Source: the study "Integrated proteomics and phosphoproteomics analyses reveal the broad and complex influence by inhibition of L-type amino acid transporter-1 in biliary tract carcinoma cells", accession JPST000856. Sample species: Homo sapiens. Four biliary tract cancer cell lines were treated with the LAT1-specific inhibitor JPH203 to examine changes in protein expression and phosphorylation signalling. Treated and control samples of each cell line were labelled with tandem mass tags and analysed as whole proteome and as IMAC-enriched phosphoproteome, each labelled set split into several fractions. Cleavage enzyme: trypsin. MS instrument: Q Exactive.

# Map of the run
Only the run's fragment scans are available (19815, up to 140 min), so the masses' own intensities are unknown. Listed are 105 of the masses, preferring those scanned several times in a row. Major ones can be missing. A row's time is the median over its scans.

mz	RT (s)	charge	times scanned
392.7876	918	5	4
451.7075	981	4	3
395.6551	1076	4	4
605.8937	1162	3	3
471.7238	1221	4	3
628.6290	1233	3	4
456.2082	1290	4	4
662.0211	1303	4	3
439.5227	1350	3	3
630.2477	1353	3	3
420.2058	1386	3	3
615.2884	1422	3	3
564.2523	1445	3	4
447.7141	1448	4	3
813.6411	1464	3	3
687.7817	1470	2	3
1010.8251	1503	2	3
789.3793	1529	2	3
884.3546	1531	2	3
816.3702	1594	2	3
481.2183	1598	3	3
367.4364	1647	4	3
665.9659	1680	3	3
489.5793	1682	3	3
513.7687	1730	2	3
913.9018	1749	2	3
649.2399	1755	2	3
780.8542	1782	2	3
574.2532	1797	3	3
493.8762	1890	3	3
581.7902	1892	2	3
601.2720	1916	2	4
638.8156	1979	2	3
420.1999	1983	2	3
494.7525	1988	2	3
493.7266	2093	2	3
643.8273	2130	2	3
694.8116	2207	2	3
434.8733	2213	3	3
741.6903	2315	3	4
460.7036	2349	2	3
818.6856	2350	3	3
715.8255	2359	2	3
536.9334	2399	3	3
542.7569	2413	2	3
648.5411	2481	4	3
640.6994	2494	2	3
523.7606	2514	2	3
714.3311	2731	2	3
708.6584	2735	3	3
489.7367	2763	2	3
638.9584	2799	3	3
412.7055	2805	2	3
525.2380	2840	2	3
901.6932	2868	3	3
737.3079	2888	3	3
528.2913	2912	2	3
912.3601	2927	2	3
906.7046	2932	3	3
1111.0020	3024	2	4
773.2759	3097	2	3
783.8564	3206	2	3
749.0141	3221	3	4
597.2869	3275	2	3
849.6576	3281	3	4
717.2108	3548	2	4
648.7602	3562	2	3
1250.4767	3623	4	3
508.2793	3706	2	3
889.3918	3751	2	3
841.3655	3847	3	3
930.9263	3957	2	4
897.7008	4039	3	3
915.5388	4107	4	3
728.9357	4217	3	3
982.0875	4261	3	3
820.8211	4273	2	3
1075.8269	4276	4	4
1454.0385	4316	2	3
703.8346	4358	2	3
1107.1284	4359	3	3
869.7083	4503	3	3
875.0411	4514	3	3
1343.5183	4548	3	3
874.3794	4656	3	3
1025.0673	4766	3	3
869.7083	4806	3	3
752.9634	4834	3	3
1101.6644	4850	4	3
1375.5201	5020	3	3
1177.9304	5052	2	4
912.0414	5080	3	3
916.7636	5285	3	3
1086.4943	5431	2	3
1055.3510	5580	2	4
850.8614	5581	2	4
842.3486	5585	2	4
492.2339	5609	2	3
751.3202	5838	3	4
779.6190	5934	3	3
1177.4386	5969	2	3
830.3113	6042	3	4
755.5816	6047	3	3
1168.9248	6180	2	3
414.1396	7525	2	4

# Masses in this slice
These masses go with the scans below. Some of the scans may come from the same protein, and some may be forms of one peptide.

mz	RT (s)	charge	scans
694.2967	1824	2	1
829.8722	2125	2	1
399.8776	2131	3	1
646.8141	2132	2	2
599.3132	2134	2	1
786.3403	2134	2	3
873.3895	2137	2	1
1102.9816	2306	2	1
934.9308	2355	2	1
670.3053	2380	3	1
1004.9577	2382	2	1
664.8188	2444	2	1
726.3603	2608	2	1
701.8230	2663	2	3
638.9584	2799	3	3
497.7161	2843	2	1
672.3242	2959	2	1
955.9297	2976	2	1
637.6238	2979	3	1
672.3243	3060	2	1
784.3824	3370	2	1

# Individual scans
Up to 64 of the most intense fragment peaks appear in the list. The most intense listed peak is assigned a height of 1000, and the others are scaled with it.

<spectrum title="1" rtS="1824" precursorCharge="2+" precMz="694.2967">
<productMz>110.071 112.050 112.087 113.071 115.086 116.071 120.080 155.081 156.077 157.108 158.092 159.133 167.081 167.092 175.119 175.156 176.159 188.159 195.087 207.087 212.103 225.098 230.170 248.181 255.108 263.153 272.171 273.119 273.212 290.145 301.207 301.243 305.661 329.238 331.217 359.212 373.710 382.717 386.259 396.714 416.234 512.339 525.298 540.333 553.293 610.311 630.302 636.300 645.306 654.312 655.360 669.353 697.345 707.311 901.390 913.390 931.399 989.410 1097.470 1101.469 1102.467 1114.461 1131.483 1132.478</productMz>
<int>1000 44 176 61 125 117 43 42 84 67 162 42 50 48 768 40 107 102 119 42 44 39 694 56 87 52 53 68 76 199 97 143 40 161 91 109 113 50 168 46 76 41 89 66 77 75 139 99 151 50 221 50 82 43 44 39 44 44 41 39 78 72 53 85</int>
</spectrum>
Likeliest peptide: (tmt)-EGHGSS(ph)SFDR
Match confidence: low
Next best: (tmt)-EGHGSSS(ph)FDR [very low]; (tmt)-EGHGS(ph)SSFDR [very low]
Positional isomers that this scan does not fully resolve.
Labelled peaks, taking the likeliest candidate: 110.071 immonium H, 112.087 immonium R-NH3, 120.080 immonium F, 157.108 y_1-H2O, 158.092 y_1-NH3, 167.092 int(GH-CO), 175.119 y_1, 195.087 int(GH), 230.170 whole tag, 273.119 y_2-NH3, 290.145 y_2, 331.217 a_1, 359.212 b_1, 416.234 b_2, 525.298 a_3, 553.293 b_3, 610.311 b_4, 645.306 precursor-H3PO4^2+, 669.353 a_5, 697.345 b_5, 931.399 y_9-H3PO4

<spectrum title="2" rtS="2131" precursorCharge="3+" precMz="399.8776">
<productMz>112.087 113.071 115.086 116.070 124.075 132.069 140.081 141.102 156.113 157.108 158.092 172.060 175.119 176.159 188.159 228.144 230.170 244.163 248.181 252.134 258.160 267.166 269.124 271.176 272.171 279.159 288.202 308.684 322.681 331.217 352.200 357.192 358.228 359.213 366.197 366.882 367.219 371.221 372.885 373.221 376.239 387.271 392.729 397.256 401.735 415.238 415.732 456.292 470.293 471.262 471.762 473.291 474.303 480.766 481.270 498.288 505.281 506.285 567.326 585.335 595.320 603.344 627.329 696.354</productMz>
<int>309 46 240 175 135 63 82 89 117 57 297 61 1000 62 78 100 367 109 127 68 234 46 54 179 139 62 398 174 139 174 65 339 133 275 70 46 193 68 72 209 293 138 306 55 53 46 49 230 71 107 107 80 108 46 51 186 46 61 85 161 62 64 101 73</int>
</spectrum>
Likeliest peptide: (tmt)-ERES(ph)VLR
Match confidence: high
Next best: -
Labelled peaks: 112.087 immonium R-NH3, 157.108 y_1-H2O, 158.092 y_1-NH3, 175.119 y_1, 230.170 whole tag, 258.160 b_2^2+, 269.124 y_4-NH3^2+, 271.176 y_2-NH3, 288.202 y_2, 322.681 b_3^2+, 331.217 a_1, 357.192 b_4-H3PO4^2+, 359.213 b_1, 367.219 precursor-H3PO4^3+, 371.221 y_6-H3PO4^2+, 387.271 y_3, 456.292 y_4-H3PO4, 498.288 b_2-NH3, 585.335 y_5-H3PO4, 627.329 b_3-NH3

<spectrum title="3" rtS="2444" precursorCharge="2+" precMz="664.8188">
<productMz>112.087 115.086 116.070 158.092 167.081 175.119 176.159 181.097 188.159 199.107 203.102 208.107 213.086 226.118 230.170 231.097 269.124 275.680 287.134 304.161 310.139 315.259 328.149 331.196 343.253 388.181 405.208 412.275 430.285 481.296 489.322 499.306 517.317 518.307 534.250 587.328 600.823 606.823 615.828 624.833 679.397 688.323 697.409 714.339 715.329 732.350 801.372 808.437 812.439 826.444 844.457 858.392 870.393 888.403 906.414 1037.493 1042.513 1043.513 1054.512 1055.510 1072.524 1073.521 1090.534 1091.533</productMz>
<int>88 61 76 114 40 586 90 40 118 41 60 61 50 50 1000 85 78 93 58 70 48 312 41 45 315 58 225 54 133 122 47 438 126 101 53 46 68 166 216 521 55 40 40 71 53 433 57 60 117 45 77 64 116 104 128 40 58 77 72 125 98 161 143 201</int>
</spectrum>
Likeliest peptide: (tmt)-ISS(ph)PTETER
Match confidence: high
Next best: -
Labelled peaks: 112.087 immonium R-NH3, 158.092 y_1-NH3, 175.119 y_1, 181.097 int(PT-H2O), 199.107 int(PT), 203.102 int(TE-CO), 213.086 int(TE-H2O), 230.170 whole tag, 231.097 int(TE), 287.134 y_2-NH3, 304.161 y_2, 310.139 int(PTE-H2O), 315.259 a_1, 328.149 int(PTE), 343.253 b_1, 388.181 y_3-NH3, 405.208 y_3, 412.275 b_2-H2O, 430.285 b_2, 499.306 b_3-H3PO4, 534.250 y_4, 615.828 precursor-H3PO4^2+, 697.409 b_5-H3PO4, 714.339 y_6-H2O, 715.329 y_6-NH3, 732.350 y_6, 801.372 y_7-H3PO4, 826.444 b_6-H3PO4, 888.403 y_8-H3PO4, 906.414 b_6-H2O

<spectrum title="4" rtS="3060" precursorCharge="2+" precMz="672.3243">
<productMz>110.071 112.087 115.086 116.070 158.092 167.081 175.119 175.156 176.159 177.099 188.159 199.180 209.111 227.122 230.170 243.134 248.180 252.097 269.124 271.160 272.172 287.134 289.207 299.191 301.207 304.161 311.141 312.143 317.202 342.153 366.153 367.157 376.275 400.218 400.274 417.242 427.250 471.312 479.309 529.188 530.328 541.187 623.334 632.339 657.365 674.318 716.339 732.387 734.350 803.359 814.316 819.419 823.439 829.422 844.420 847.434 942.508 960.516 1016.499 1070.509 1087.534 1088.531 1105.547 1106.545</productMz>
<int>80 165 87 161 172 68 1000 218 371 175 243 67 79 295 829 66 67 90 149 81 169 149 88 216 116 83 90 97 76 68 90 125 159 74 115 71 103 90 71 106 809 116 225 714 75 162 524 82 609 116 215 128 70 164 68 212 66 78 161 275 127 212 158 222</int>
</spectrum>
Likeliest peptide: (tmt)-S(ph)QSSDLLER
Match confidence: fairly high
Next best: (tmt)-SQS(ph)SDLLER [very low]
Positional isomers that this scan does not fully resolve.
Labelled peaks, taking the likeliest candidate: 112.087 immonium R-NH3, 158.092 y_1-NH3, 175.119 y_1, 230.170 whole tag, 287.134 y_2-NH3, 304.161 y_2, 400.218 y_3-NH3, 417.242 y_3, 427.250 b_2-H3PO4, 530.328 y_4, 623.334 precursor-H3PO4^2+, 716.339 b_5-H3PO4, 732.387 y_6, 814.316 b_5, 819.419 y_7, 829.422 b_6-H3PO4, 942.508 b_7-H3PO4

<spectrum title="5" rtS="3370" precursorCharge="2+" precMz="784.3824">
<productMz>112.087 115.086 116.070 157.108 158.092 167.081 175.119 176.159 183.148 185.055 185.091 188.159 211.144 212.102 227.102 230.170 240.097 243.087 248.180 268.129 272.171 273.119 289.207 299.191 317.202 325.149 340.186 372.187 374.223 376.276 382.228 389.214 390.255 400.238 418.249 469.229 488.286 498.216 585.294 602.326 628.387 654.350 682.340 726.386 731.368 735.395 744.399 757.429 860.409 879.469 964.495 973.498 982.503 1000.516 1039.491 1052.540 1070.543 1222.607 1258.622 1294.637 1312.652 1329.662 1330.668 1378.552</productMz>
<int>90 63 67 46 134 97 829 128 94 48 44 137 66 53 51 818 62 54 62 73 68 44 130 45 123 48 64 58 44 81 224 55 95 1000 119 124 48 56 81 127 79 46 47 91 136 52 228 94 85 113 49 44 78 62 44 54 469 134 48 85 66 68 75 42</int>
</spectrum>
Likeliest peptide: (tmt)-ST(ph)PLEENVVDR
Match confidence: high
Next best: -
Labelled peaks: 112.087 immonium R-NH3, 157.108 y_1-H2O, 158.092 y_1-NH3, 175.119 y_1, 183.148 int(PL-CO), 211.144 int(PL), 230.170 whole tag, 273.119 y_2-NH3, 289.207 a_1, 317.202 b_1, 340.186 int(PLE), 372.187 y_3-NH3, 389.214 y_3, 400.238 b_2-H3PO4, 469.229 int(PLEE), 488.286 y_4, 498.216 b_2, 585.294 y_5-NH3, 602.326 y_5, 682.340 int(PLEENV), 731.368 y_6, 735.395 precursor-H3PO4^2+, 860.409 y_7, 973.498 y_8, 982.503 b_7-H3PO4, 1052.540 y_9-H2O, 1070.543 y_9

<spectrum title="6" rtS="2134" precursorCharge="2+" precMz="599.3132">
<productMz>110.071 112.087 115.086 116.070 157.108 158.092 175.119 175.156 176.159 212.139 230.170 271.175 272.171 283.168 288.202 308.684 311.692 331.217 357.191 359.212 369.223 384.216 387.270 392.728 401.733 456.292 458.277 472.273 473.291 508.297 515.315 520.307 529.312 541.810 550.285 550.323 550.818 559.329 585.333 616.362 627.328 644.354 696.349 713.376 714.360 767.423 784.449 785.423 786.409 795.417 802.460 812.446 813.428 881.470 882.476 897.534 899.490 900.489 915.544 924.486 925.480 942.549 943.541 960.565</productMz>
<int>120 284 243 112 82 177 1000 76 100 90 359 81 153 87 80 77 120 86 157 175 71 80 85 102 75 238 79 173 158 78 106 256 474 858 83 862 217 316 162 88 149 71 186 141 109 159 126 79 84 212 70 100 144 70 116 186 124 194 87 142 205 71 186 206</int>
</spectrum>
The same neutral mass as scan 2, at another charge and at about the same time. The peaks in common include scan 2's b_1, y_1, y_2 and y_3.
Likeliest peptide: (tmt)-ERES(ph)VLR
Match confidence: high
Next best: -
Labelled peaks: 112.087 immonium R-NH3, 157.108 y_1-H2O, 158.092 y_1-NH3, 175.119 y_1, 230.170 whole tag, 271.175 y_2-NH3, 288.202 y_2, 331.217 a_1, 357.191 b_4-H3PO4^2+, 359.212 b_1, 387.270 y_3, 456.292 y_4-H3PO4, 515.315 b_2, 550.323 precursor-H3PO4^2+, 585.333 y_5-H3PO4, 616.362 a_3, 627.328 b_3-NH3, 644.354 b_3, 713.376 b_4-H3PO4, 812.446 b_5-H3PO4

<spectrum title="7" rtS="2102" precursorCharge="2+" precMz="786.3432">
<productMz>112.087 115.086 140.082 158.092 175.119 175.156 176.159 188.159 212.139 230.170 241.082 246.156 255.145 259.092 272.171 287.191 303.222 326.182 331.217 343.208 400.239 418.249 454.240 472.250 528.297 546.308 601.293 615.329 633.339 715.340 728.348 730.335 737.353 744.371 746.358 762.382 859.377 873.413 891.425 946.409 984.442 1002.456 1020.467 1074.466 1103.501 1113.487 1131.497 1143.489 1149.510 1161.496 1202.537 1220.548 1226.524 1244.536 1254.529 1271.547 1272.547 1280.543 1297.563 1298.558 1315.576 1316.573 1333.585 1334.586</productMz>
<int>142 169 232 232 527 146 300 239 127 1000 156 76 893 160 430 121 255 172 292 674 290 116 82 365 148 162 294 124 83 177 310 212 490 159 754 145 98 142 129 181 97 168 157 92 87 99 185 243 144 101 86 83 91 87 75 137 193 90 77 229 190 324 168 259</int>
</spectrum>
Likeliest peptide: (tmt)-TSQS(ph)EEEEAPR
Match confidence: low
Next best: (tmt)-TS(ph)QSEEEEAPR [low]
Positional isomers that this scan does not fully resolve.
Labelled peaks, taking the likeliest candidate: 112.087 immonium R-NH3, 158.092 y_1-NH3, 175.119 y_1, 230.170 whole tag, 241.082 int(EE-H2O), 255.145 y_2-NH3, 259.092 int(EE), 272.171 y_2, 303.222 a_1, 326.182 y_3-NH3, 331.217 b_1, 343.208 y_3, 400.239 b_2-H2O, 418.249 b_2, 454.240 y_4-H2O, 472.250 y_4, 528.297 b_3-H2O, 546.308 b_3, 601.293 y_5, 615.329 b_4-H3PO4, 730.335 y_6, 737.353 precursor-H3PO4^2+, 744.371 b_5-H3PO4, 859.377 y_7, 873.413 b_6-H3PO4, 1002.456 b_7-H3PO4, 1131.497 b_8-H3PO4, 1143.489 y_10-H3PO4, 1202.537 b_9-H3PO4

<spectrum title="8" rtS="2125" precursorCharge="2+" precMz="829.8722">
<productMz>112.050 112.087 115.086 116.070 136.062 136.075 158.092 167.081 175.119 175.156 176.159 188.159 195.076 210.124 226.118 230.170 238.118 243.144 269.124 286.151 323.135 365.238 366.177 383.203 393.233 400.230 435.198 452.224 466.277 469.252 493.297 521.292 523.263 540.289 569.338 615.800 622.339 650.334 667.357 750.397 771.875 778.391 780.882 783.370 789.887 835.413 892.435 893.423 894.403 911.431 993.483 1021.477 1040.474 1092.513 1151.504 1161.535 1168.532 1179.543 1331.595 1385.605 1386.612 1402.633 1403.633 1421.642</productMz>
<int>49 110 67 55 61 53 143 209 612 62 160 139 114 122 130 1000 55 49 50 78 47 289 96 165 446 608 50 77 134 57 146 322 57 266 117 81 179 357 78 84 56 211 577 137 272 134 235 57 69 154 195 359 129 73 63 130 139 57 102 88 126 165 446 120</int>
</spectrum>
Likeliest peptide: (tmt)-YQEQGGEAS(ph)PQR
Match confidence: high
Next best: -
Labelled peaks: 112.087 immonium R-NH3, 136.075 immonium Y, 158.092 y_1-NH3, 175.119 y_1, 226.118 int(PQ), 230.170 whole tag, 286.151 y_2-NH3, 365.238 a_1, 383.203 y_3-NH3, 393.233 b_1, 400.230 y_3, 469.252 y_4-H3PO4, 493.297 a_2, 521.292 b_2, 540.289 y_5-H3PO4, 622.339 a_3, 650.334 b_3, 750.397 a_4, 778.391 b_4, 780.882 precursor-H3PO4^2+, 783.370 y_8-H3PO4, 835.413 b_5, 892.435 b_6, 911.431 y_9-H3PO4, 993.483 a_7, 1021.477 b_7, 1040.474 y_10-H3PO4, 1092.513 b_8, 1161.535 b_9-H3PO4, 1168.532 y_11-H3PO4

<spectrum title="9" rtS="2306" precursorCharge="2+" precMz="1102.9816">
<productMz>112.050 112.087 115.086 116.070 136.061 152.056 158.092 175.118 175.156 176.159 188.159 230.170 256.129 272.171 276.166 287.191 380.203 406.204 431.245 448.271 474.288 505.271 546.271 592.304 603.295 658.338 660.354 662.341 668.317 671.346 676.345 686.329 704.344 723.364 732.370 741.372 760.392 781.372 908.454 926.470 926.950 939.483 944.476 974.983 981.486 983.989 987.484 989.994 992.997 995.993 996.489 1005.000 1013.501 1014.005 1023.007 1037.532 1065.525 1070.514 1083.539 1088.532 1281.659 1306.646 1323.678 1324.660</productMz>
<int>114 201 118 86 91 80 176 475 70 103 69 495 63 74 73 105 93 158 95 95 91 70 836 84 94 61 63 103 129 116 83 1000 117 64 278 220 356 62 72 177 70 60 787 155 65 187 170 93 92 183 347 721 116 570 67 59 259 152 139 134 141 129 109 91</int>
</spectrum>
Likeliest peptide: (tmt)-GGSDGT(ph)PRGS(ph)PSPASVSSGR
Match confidence: low
Next best: (tmt)-GGSDGT(ph)PRGSPS(ph)PASVSSGR [low]
Positional isomers that this scan does not fully resolve.
Labelled peaks, taking the likeliest candidate: 112.087 immonium R-NH3, 158.092 y_1-NH3, 175.118 y_1, 230.170 whole tag, 256.129 int(SPA), 287.191 b_1, 406.204 y_4, 431.245 b_3, 505.271 y_5, 546.271 b_4, 592.304 y_6, 603.295 b_5, 662.341 y_14-H3PO4^2+, 686.329 b_6-H3PO4, 760.392 y_8, 926.470 y_10-H2O, 939.483 b_8-H3PO4, 944.476 y_10, 1013.501 y_11-H3PO4, 1070.514 y_12-H3PO4, 1323.678 y_14-H3PO4

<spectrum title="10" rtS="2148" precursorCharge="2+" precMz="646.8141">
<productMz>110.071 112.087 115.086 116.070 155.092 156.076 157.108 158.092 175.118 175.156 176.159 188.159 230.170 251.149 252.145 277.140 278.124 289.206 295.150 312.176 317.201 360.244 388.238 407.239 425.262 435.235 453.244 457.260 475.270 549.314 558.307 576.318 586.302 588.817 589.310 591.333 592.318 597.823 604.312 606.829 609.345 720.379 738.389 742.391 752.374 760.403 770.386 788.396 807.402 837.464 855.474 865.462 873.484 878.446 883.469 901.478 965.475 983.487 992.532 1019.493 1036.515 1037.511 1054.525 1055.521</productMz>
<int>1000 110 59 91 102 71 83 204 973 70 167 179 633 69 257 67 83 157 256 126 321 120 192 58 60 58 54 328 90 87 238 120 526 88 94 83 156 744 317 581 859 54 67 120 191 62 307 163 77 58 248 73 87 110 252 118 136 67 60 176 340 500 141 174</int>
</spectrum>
Likeliest peptide: (tmt)-SAS(ph)EPSLHR
Match confidence: fairly high
Next best: -
Labelled peaks: 110.071 immonium H, 112.087 immonium R-NH3, 157.108 y_1-H2O, 158.092 y_1-NH3, 175.118 y_1, 230.170 whole tag, 251.149 int(LH), 289.206 a_1, 295.150 y_2-NH3, 312.176 y_2, 317.201 b_1, 360.244 a_2, 388.238 b_2, 425.262 y_3, 435.235 int(PSLH), 457.260 b_3-H3PO4, 586.302 b_4-H3PO4, 591.333 y_5-H2O, 592.318 y_5-NH3, 597.823 precursor-H3PO4^2+, 609.345 y_5, 720.379 y_6-H2O, 738.389 y_6, 770.386 b_6-H3PO4, 807.402 y_7-H3PO4, 878.446 y_8-H3PO4, 883.469 b_7-H3PO4

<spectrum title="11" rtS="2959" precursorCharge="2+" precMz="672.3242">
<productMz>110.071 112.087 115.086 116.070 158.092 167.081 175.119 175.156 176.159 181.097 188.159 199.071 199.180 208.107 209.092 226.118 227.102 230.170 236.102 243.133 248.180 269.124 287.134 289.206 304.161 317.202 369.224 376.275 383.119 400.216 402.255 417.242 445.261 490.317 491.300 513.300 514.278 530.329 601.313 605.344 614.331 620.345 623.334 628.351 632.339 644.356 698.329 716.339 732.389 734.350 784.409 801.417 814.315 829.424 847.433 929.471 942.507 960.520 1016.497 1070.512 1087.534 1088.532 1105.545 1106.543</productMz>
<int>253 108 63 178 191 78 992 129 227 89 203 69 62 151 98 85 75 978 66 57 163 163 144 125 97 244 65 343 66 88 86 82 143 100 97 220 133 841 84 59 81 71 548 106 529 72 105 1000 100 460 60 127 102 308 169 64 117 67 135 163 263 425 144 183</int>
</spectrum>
The same precursor as scan 4, but 2 min earlier. A modification may sit on another residue here, which would move the fragments between the two sites. Recurring here: scan 4's b_5, y_1, y_2, y_3, y_4 and y_6.
Likeliest peptide: (tmt)-SQS(ph)SDLLER
Match confidence: fairly high
Next best: -
Labelled peaks: 112.087 immonium R-NH3, 158.092 y_1-NH3, 175.119 y_1, 230.170 whole tag, 243.133 int(LE), 287.134 y_2-NH3, 289.206 a_1, 304.161 y_2, 317.202 b_1, 400.216 y_3-NH3, 417.242 y_3, 445.261 b_2, 513.300 y_4-NH3, 514.278 b_3-H3PO4, 530.329 y_4, 601.313 b_4-H3PO4, 623.334 precursor-H3PO4^2+, 716.339 b_5-H3PO4, 732.389 y_6, 814.315 b_5, 829.424 b_6-H3PO4, 929.471 y_8-H3PO4, 942.507 b_7-H3PO4

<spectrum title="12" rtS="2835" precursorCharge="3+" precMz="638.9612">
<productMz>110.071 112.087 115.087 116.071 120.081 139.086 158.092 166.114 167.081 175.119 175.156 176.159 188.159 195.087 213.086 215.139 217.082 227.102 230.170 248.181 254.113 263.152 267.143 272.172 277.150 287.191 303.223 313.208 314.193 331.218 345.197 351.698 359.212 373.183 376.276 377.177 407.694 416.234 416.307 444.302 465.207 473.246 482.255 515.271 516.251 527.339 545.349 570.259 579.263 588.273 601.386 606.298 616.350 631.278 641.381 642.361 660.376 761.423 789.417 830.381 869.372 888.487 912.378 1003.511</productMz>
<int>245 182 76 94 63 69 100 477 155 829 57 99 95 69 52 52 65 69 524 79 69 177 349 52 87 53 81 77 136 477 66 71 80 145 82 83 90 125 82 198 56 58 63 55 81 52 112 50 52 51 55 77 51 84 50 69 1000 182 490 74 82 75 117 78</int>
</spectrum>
Likeliest peptide: (tmt)-TLTDEVNS(ph)PDSDRR with an M+1 precursor
Match confidence: fairly high
Next best: -
Labelled peaks: 112.087 immonium R-NH3, 158.092 y_1-NH3, 166.114 y_2^2+, 175.119 y_1, 213.086 int(PD), 215.139 int(LT), 217.082 int(TD), 230.170 whole tag, 267.143 y_4^2+, 303.223 a_1, 313.208 y_2-H2O, 314.193 y_2-NH3, 331.218 b_1, 373.183 y_6^2+, 407.694 y_7-H3PO4^2+, 416.307 a_2, 444.302 b_2, 515.271 y_4-H2O, 516.251 y_4-NH3, 527.339 b_3-H2O, 545.349 b_3, 631.278 y_5-NH3, 642.361 b_4-H2O, 660.376 b_4, 761.423 a_5, 789.417 b_5, 888.487 b_6

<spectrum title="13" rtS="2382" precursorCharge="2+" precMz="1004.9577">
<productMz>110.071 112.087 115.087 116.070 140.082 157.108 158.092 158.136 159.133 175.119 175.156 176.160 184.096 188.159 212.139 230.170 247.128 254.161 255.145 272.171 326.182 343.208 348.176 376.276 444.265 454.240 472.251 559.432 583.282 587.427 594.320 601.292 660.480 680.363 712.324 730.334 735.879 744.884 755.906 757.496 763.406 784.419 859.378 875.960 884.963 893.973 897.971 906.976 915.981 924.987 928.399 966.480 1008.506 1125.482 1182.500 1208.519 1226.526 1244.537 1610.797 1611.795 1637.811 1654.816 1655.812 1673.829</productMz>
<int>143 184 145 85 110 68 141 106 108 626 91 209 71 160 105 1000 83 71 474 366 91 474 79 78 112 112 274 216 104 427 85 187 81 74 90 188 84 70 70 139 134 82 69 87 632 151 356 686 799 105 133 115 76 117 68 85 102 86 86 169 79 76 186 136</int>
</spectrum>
Likeliest peptide: (tmt)-K(tmt)TS(ph)QS(ph)EEEEAPR
Match confidence: medium
Next best: (tmt)-K(tmt)T(ph)SQS(ph)EEEEAPR [very low]
Positional isomers that this scan does not fully resolve.
Labelled peaks, taking the likeliest candidate: 112.087 immonium R-NH3, 157.108 y_1-H2O, 158.092 y_1-NH3, 175.119 y_1, 230.170 whole tag, 254.161 y_2-H2O, 255.145 y_2-NH3, 272.171 y_2, 326.182 y_3-NH3, 343.208 y_3, 454.240 y_4-H2O, 472.251 y_4, 559.432 a_1, 583.282 y_5-H2O, 587.427 b_1, 601.292 y_5, 660.480 a_2, 712.324 y_6-H2O, 730.334 y_6, 757.496 b_3-H3PO4, 859.378 y_7, 928.399 y_8-H3PO4

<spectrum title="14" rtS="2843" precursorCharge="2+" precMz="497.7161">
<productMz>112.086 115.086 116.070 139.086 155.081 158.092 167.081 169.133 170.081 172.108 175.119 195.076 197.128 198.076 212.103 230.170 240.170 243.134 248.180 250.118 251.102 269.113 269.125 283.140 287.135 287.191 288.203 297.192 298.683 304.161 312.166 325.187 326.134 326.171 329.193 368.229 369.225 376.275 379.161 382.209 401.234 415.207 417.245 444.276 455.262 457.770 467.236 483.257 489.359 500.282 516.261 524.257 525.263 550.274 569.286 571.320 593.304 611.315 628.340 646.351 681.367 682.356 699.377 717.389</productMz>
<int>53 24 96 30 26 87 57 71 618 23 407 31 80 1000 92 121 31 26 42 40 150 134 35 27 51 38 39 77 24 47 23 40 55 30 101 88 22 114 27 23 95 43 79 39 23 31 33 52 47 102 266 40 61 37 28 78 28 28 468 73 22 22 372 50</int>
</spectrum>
Likeliest peptide: (ac)-AADPT(ph)ELR
Match confidence: low
Next best: -
Labelled peaks: 112.086 immonium R-NH3, 158.092 y_1-NH3, 167.081 b_2-H2O, 175.119 y_1, 288.203 y_2, 379.161 b_4-H2O, 417.245 y_3, 500.282 y_4-H3PO4

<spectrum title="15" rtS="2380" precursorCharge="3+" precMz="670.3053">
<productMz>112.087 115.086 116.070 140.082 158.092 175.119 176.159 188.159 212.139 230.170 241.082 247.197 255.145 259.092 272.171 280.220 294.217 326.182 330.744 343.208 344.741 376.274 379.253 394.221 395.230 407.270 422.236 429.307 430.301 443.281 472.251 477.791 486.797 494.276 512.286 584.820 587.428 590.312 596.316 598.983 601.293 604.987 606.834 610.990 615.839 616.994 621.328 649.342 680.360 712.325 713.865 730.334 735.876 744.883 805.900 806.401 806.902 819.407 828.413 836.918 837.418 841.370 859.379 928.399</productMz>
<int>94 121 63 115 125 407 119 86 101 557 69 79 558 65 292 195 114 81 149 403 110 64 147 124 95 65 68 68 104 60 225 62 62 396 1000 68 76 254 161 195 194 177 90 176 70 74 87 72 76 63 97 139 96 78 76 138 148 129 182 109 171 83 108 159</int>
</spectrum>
Likeliest peptide: (tmt)-K(tmt)TS(ph)QS(ph)EEEEAPR
Match confidence: fairly high
Next best: (tmt)-K(tmt)T(ph)SQS(ph)EEEEAPR [very low]
Positional isomers that this scan does not fully resolve.
Labelled peaks, taking the likeliest candidate: 112.087 immonium R-NH3, 158.092 y_1-NH3, 175.119 y_1, 230.170 whole tag, 255.145 y_2-NH3, 272.171 y_2, 294.217 b_1^2+, 326.182 y_3-NH3, 343.208 y_3, 344.741 b_2^2+, 379.253 b_3-H3PO4^2+, 443.281 b_4-H3PO4^2+, 472.251 y_4, 587.428 b_1, 601.293 y_5, 712.325 y_6-H2O, 730.334 y_6, 841.370 y_7-H2O, 859.379 y_7, 928.399 y_8-H3PO4

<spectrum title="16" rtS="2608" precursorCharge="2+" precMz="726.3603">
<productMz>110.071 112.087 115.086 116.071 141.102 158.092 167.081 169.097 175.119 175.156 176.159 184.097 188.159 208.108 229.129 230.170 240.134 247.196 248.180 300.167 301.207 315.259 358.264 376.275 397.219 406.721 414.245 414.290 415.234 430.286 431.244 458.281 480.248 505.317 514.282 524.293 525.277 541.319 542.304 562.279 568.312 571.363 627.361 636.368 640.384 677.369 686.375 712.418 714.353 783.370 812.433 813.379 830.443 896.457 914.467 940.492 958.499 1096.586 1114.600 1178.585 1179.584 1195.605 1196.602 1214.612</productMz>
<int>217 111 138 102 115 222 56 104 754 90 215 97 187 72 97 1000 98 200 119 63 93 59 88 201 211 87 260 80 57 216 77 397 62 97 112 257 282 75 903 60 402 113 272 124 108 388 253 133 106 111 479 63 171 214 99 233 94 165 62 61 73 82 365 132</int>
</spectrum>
Likeliest peptide: (tmt)-LSEAHESLT(ph)R
Match confidence: very low
Next best: -
Labelled peaks: 110.071 immonium H, 112.087 immonium R-NH3, 158.092 y_1-NH3, 175.119 y_1, 230.170 whole tag, 315.259 a_1, 430.286 b_2, 458.281 y_4-H3PO4, 541.319 b_3-H2O, 677.369 precursor-H3PO4^2+, 896.457 b_6, 1096.586 b_8

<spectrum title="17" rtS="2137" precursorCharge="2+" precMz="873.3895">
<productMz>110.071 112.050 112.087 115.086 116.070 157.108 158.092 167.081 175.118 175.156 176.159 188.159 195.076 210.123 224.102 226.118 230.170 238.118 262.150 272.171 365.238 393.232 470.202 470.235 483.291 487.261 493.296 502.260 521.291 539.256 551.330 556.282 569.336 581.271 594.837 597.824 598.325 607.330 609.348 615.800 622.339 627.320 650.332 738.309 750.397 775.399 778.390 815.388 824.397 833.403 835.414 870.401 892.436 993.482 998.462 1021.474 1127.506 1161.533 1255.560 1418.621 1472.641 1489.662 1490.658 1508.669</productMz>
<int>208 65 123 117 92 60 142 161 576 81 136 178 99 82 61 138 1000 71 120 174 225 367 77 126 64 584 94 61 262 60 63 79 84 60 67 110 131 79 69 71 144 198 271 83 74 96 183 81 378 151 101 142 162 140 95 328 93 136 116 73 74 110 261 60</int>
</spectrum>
Likeliest peptide: (tmt)-YQEQGGEAS(ph)PQSR
Match confidence: high
Next best: -
Labelled peaks: 112.087 immonium R-NH3, 157.108 y_1-H2O, 158.092 y_1-NH3, 175.118 y_1, 226.118 int(PQ), 230.170 whole tag, 262.150 y_2, 365.238 a_1, 393.232 b_1, 470.235 y_4-NH3, 487.261 y_4, 493.296 a_2, 521.291 b_2, 556.282 y_5-H3PO4, 622.339 a_3, 627.320 y_6-H3PO4, 650.332 b_3, 750.397 a_4, 778.390 b_4, 824.397 precursor-H3PO4^2+, 835.414 b_5, 870.401 y_9-H3PO4, 892.436 b_6, 993.482 a_7, 998.462 y_10-H3PO4, 1021.474 b_7, 1127.506 y_11-H3PO4, 1161.533 b_9-H3PO4, 1255.560 y_12-H3PO4

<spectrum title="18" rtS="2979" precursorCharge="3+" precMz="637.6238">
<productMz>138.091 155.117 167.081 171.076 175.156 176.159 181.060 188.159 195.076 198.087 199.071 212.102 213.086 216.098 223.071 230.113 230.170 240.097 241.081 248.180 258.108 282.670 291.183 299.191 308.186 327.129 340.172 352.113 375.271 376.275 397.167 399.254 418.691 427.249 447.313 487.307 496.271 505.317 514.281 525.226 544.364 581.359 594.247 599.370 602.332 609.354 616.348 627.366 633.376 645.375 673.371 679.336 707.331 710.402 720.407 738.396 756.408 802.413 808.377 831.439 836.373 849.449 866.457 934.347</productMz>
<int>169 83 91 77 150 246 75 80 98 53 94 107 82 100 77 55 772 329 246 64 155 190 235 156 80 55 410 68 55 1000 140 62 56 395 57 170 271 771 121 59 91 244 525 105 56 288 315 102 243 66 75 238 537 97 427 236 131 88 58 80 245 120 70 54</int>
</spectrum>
Likeliest peptide: (tmt)-S(ph)QS(ph)IEQESQEK(tmt)
Match confidence: high
Next best: -
Labelled peaks: 198.087 int(SQ-H2O), 216.098 int(SQ), 230.113 int(EQ-CO), 230.170 whole tag, 240.097 int(EQ-H2O), 258.108 int(EQ), 308.186 y_3-H2O^2+, 376.275 y_1, 397.167 b_1, 427.249 b_2-H3PO4, 487.307 y_2-H2O, 505.317 y_2, 525.226 b_2, 594.247 b_3-H3PO4, 616.348 y_3-NH3, 633.376 y_3, 707.331 b_4-H3PO4, 720.407 y_4, 831.439 y_5-H2O, 836.373 b_5-H3PO4, 849.449 y_5, 934.347 b_5

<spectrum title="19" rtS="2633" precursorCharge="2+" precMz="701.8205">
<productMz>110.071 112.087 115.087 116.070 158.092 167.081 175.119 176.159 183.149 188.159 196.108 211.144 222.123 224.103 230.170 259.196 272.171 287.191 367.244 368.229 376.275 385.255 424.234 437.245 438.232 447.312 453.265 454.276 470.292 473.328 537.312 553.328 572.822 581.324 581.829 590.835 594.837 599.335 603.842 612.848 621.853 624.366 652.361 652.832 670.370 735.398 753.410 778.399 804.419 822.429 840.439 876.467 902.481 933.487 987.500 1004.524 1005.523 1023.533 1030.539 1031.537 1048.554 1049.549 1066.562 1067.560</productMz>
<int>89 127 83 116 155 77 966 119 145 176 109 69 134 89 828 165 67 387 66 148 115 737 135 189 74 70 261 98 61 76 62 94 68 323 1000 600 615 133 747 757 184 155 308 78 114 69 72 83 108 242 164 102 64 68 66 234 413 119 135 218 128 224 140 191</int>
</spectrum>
Likeliest peptide: (tmt)-GPSQAT(ph)S(ph)PIR
Match confidence: medium
Next best: (tmt)-GPS(ph)QATS(ph)PIR [very low]
Positional isomers that this scan does not fully resolve.
Labelled peaks, taking the likeliest candidate: 112.087 immonium R-NH3, 158.092 y_1-NH3, 175.119 y_1, 230.170 whole tag, 259.196 a_1, 287.191 b_1, 367.244 y_3-H2O, 368.229 y_3-NH3, 385.255 y_3, 453.265 b_3-H2O, 454.276 y_4-H3PO4, 581.324 b_4-H2O, 599.335 b_4, 652.361 b_5-H2O, 652.832 precursor-H3PO4^2+, 670.370 b_5, 753.410 b_6-H3PO4

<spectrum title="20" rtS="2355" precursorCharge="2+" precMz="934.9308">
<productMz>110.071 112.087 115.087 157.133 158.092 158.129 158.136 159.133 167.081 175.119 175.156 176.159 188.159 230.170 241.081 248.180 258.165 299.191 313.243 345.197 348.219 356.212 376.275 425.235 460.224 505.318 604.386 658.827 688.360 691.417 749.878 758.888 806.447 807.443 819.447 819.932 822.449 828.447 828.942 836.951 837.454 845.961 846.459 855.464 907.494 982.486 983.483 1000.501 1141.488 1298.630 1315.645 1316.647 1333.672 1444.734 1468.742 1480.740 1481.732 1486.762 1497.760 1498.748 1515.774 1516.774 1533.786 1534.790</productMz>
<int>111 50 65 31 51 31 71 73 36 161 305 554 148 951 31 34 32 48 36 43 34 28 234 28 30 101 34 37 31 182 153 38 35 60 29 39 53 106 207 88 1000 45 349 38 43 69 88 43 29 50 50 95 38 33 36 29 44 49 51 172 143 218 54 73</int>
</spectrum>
Likeliest peptide: (tmt)-S(ph)GS(ph)QGRTDSVEK(tmt)
Match confidence: fairly high
Next best: -
Labelled peaks: 112.087 immonium R-NH3, 230.170 whole tag, 356.212 b_2-H3PO4, 376.275 y_1, 505.318 y_2, 604.386 y_3, 691.417 y_4, 806.447 y_5, 907.494 y_6

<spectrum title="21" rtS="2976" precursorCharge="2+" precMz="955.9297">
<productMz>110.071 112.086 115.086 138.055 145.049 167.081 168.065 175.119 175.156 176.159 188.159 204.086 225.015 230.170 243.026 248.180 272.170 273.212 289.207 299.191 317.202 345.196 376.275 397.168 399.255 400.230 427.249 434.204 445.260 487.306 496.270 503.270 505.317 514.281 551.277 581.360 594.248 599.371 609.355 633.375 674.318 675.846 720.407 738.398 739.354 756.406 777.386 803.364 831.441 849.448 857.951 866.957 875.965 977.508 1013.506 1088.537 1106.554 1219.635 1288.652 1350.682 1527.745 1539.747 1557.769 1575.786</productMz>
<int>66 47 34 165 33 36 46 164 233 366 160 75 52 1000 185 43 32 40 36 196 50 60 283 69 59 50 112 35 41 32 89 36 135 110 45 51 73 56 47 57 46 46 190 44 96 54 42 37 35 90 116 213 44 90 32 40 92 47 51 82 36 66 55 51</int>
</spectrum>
Same neutral mass as scan 18, at another charge and at about the same time. Recurring here: scan 18's b_1, y_1, y_2, y_3, y_4 and y_5.
Likeliest peptide: (tmt)-S(ph)QS(ph)IEQESQEK(tmt)
Match confidence: high
Next best: -
Labelled peaks: 230.170 whole tag, 376.275 y_1, 397.168 b_1, 427.249 b_2-H3PO4, 487.306 y_2-H2O, 505.317 y_2, 594.248 b_3-H3PO4, 633.375 y_3, 720.407 y_4, 831.441 y_5-H2O, 849.448 y_5, 977.508 y_6, 1088.537 y_7-H2O, 1106.554 y_7, 1219.635 y_8, 1288.652 y_9-H3PO4

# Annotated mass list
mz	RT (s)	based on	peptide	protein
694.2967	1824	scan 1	(tmt)-EGHGSS(ph)SFDR (site uncertain)	PRPF38B
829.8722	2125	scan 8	(tmt)-YQEQGGEAS(ph)PQR	DBNL
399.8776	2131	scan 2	(tmt)-ERES(ph)VLR	MISP (or a close relative)
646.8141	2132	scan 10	(tmt)-SAS(ph)EPSLHR	ARAF (or a close relative)
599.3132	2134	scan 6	(tmt)-ERES(ph)VLR	MISP (or a close relative)
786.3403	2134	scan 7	(tmt)-TSQS(ph)EEEEAPR (site uncertain)	MICAL3
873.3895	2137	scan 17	(tmt)-YQEQGGEAS(ph)PQSR	a variant or close relative of DBNL
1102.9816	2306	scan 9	(tmt)-GGSDGT(ph)PRGS(ph)PSPASVSSGR (site uncertain)	ARAF
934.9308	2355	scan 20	(tmt)-S(ph)GS(ph)QGRTDSVEK(tmt)	PRPF38B
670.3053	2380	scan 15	(tmt)-K(tmt)TS(ph)QS(ph)EEEEAPR (site uncertain)	MICAL3
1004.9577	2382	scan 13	(tmt)-K(tmt)TS(ph)QS(ph)EEEEAPR (site uncertain)	MICAL3
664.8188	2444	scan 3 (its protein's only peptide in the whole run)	(tmt)-ISS(ph)PTETER	S100A11 (rests on one peptide)
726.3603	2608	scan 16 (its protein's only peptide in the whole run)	(tmt)-LSEAHESLT(ph)R (only a guess)	AMOTL2, if the peptide is right (rests on one peptide)
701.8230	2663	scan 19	(tmt)-GPSQAT(ph)S(ph)PIR (site uncertain)	MICAL3
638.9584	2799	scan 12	(tmt)-TLTDEVNS(ph)PDSDRR with an M+1 precursor	SMARCC2
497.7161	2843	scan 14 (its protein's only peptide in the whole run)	(ac)-AADPT(ph)ELR (only a guess)	ANKK1, if the peptide is right (rests on one peptide)
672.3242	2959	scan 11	(tmt)-SQS(ph)SDLLER	MISP
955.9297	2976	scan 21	(tmt)-S(ph)QS(ph)IEQESQEK(tmt)	PRPF38B
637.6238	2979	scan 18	(tmt)-S(ph)QS(ph)IEQESQEK(tmt)	PRPF38B
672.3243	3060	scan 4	(tmt)-S(ph)QSSDLLER (site uncertain)	MISP
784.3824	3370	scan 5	(tmt)-ST(ph)PLEENVVDR	MISP

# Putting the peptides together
- Scans 1, 18, 20 and 21: 3 peptides of Pre-mRNA-splicing factor 38B (PRPF38B, Q5VTL8). These scans cover residues 284-293, 473-484 and 527-537 of its 546 residues.
- Scans 2, 4, 5, 6 and 11: 3 peptides of Mitotic interactor and substrate of PLK1 (MISP, Q8IVT2). These scans cover residues 178-188 and 541-556 of its 679 residues. 1 of the peptides could also come from a close relative.
- Scans 7, 13, 15 and 19: 3 peptides of [F-actin]-monooxygenase MICAL3 (MICAL3, Q7RTP6). These scans cover residues 683-694 and 1150-1159 of its 2002 residues.
- Scans 8 and 17: 2 peptides of Drebrin-like protein (DBNL, Q9UJU6) or of its close relatives.
- Scans 9 and 10: 2 peptides of Serine/threonine-protein kinase A-Raf (ARAF, P10398). These scans cover residues 248-267 and 580-588 of its 606 residues. 1 of the peptides could also come from a close relative.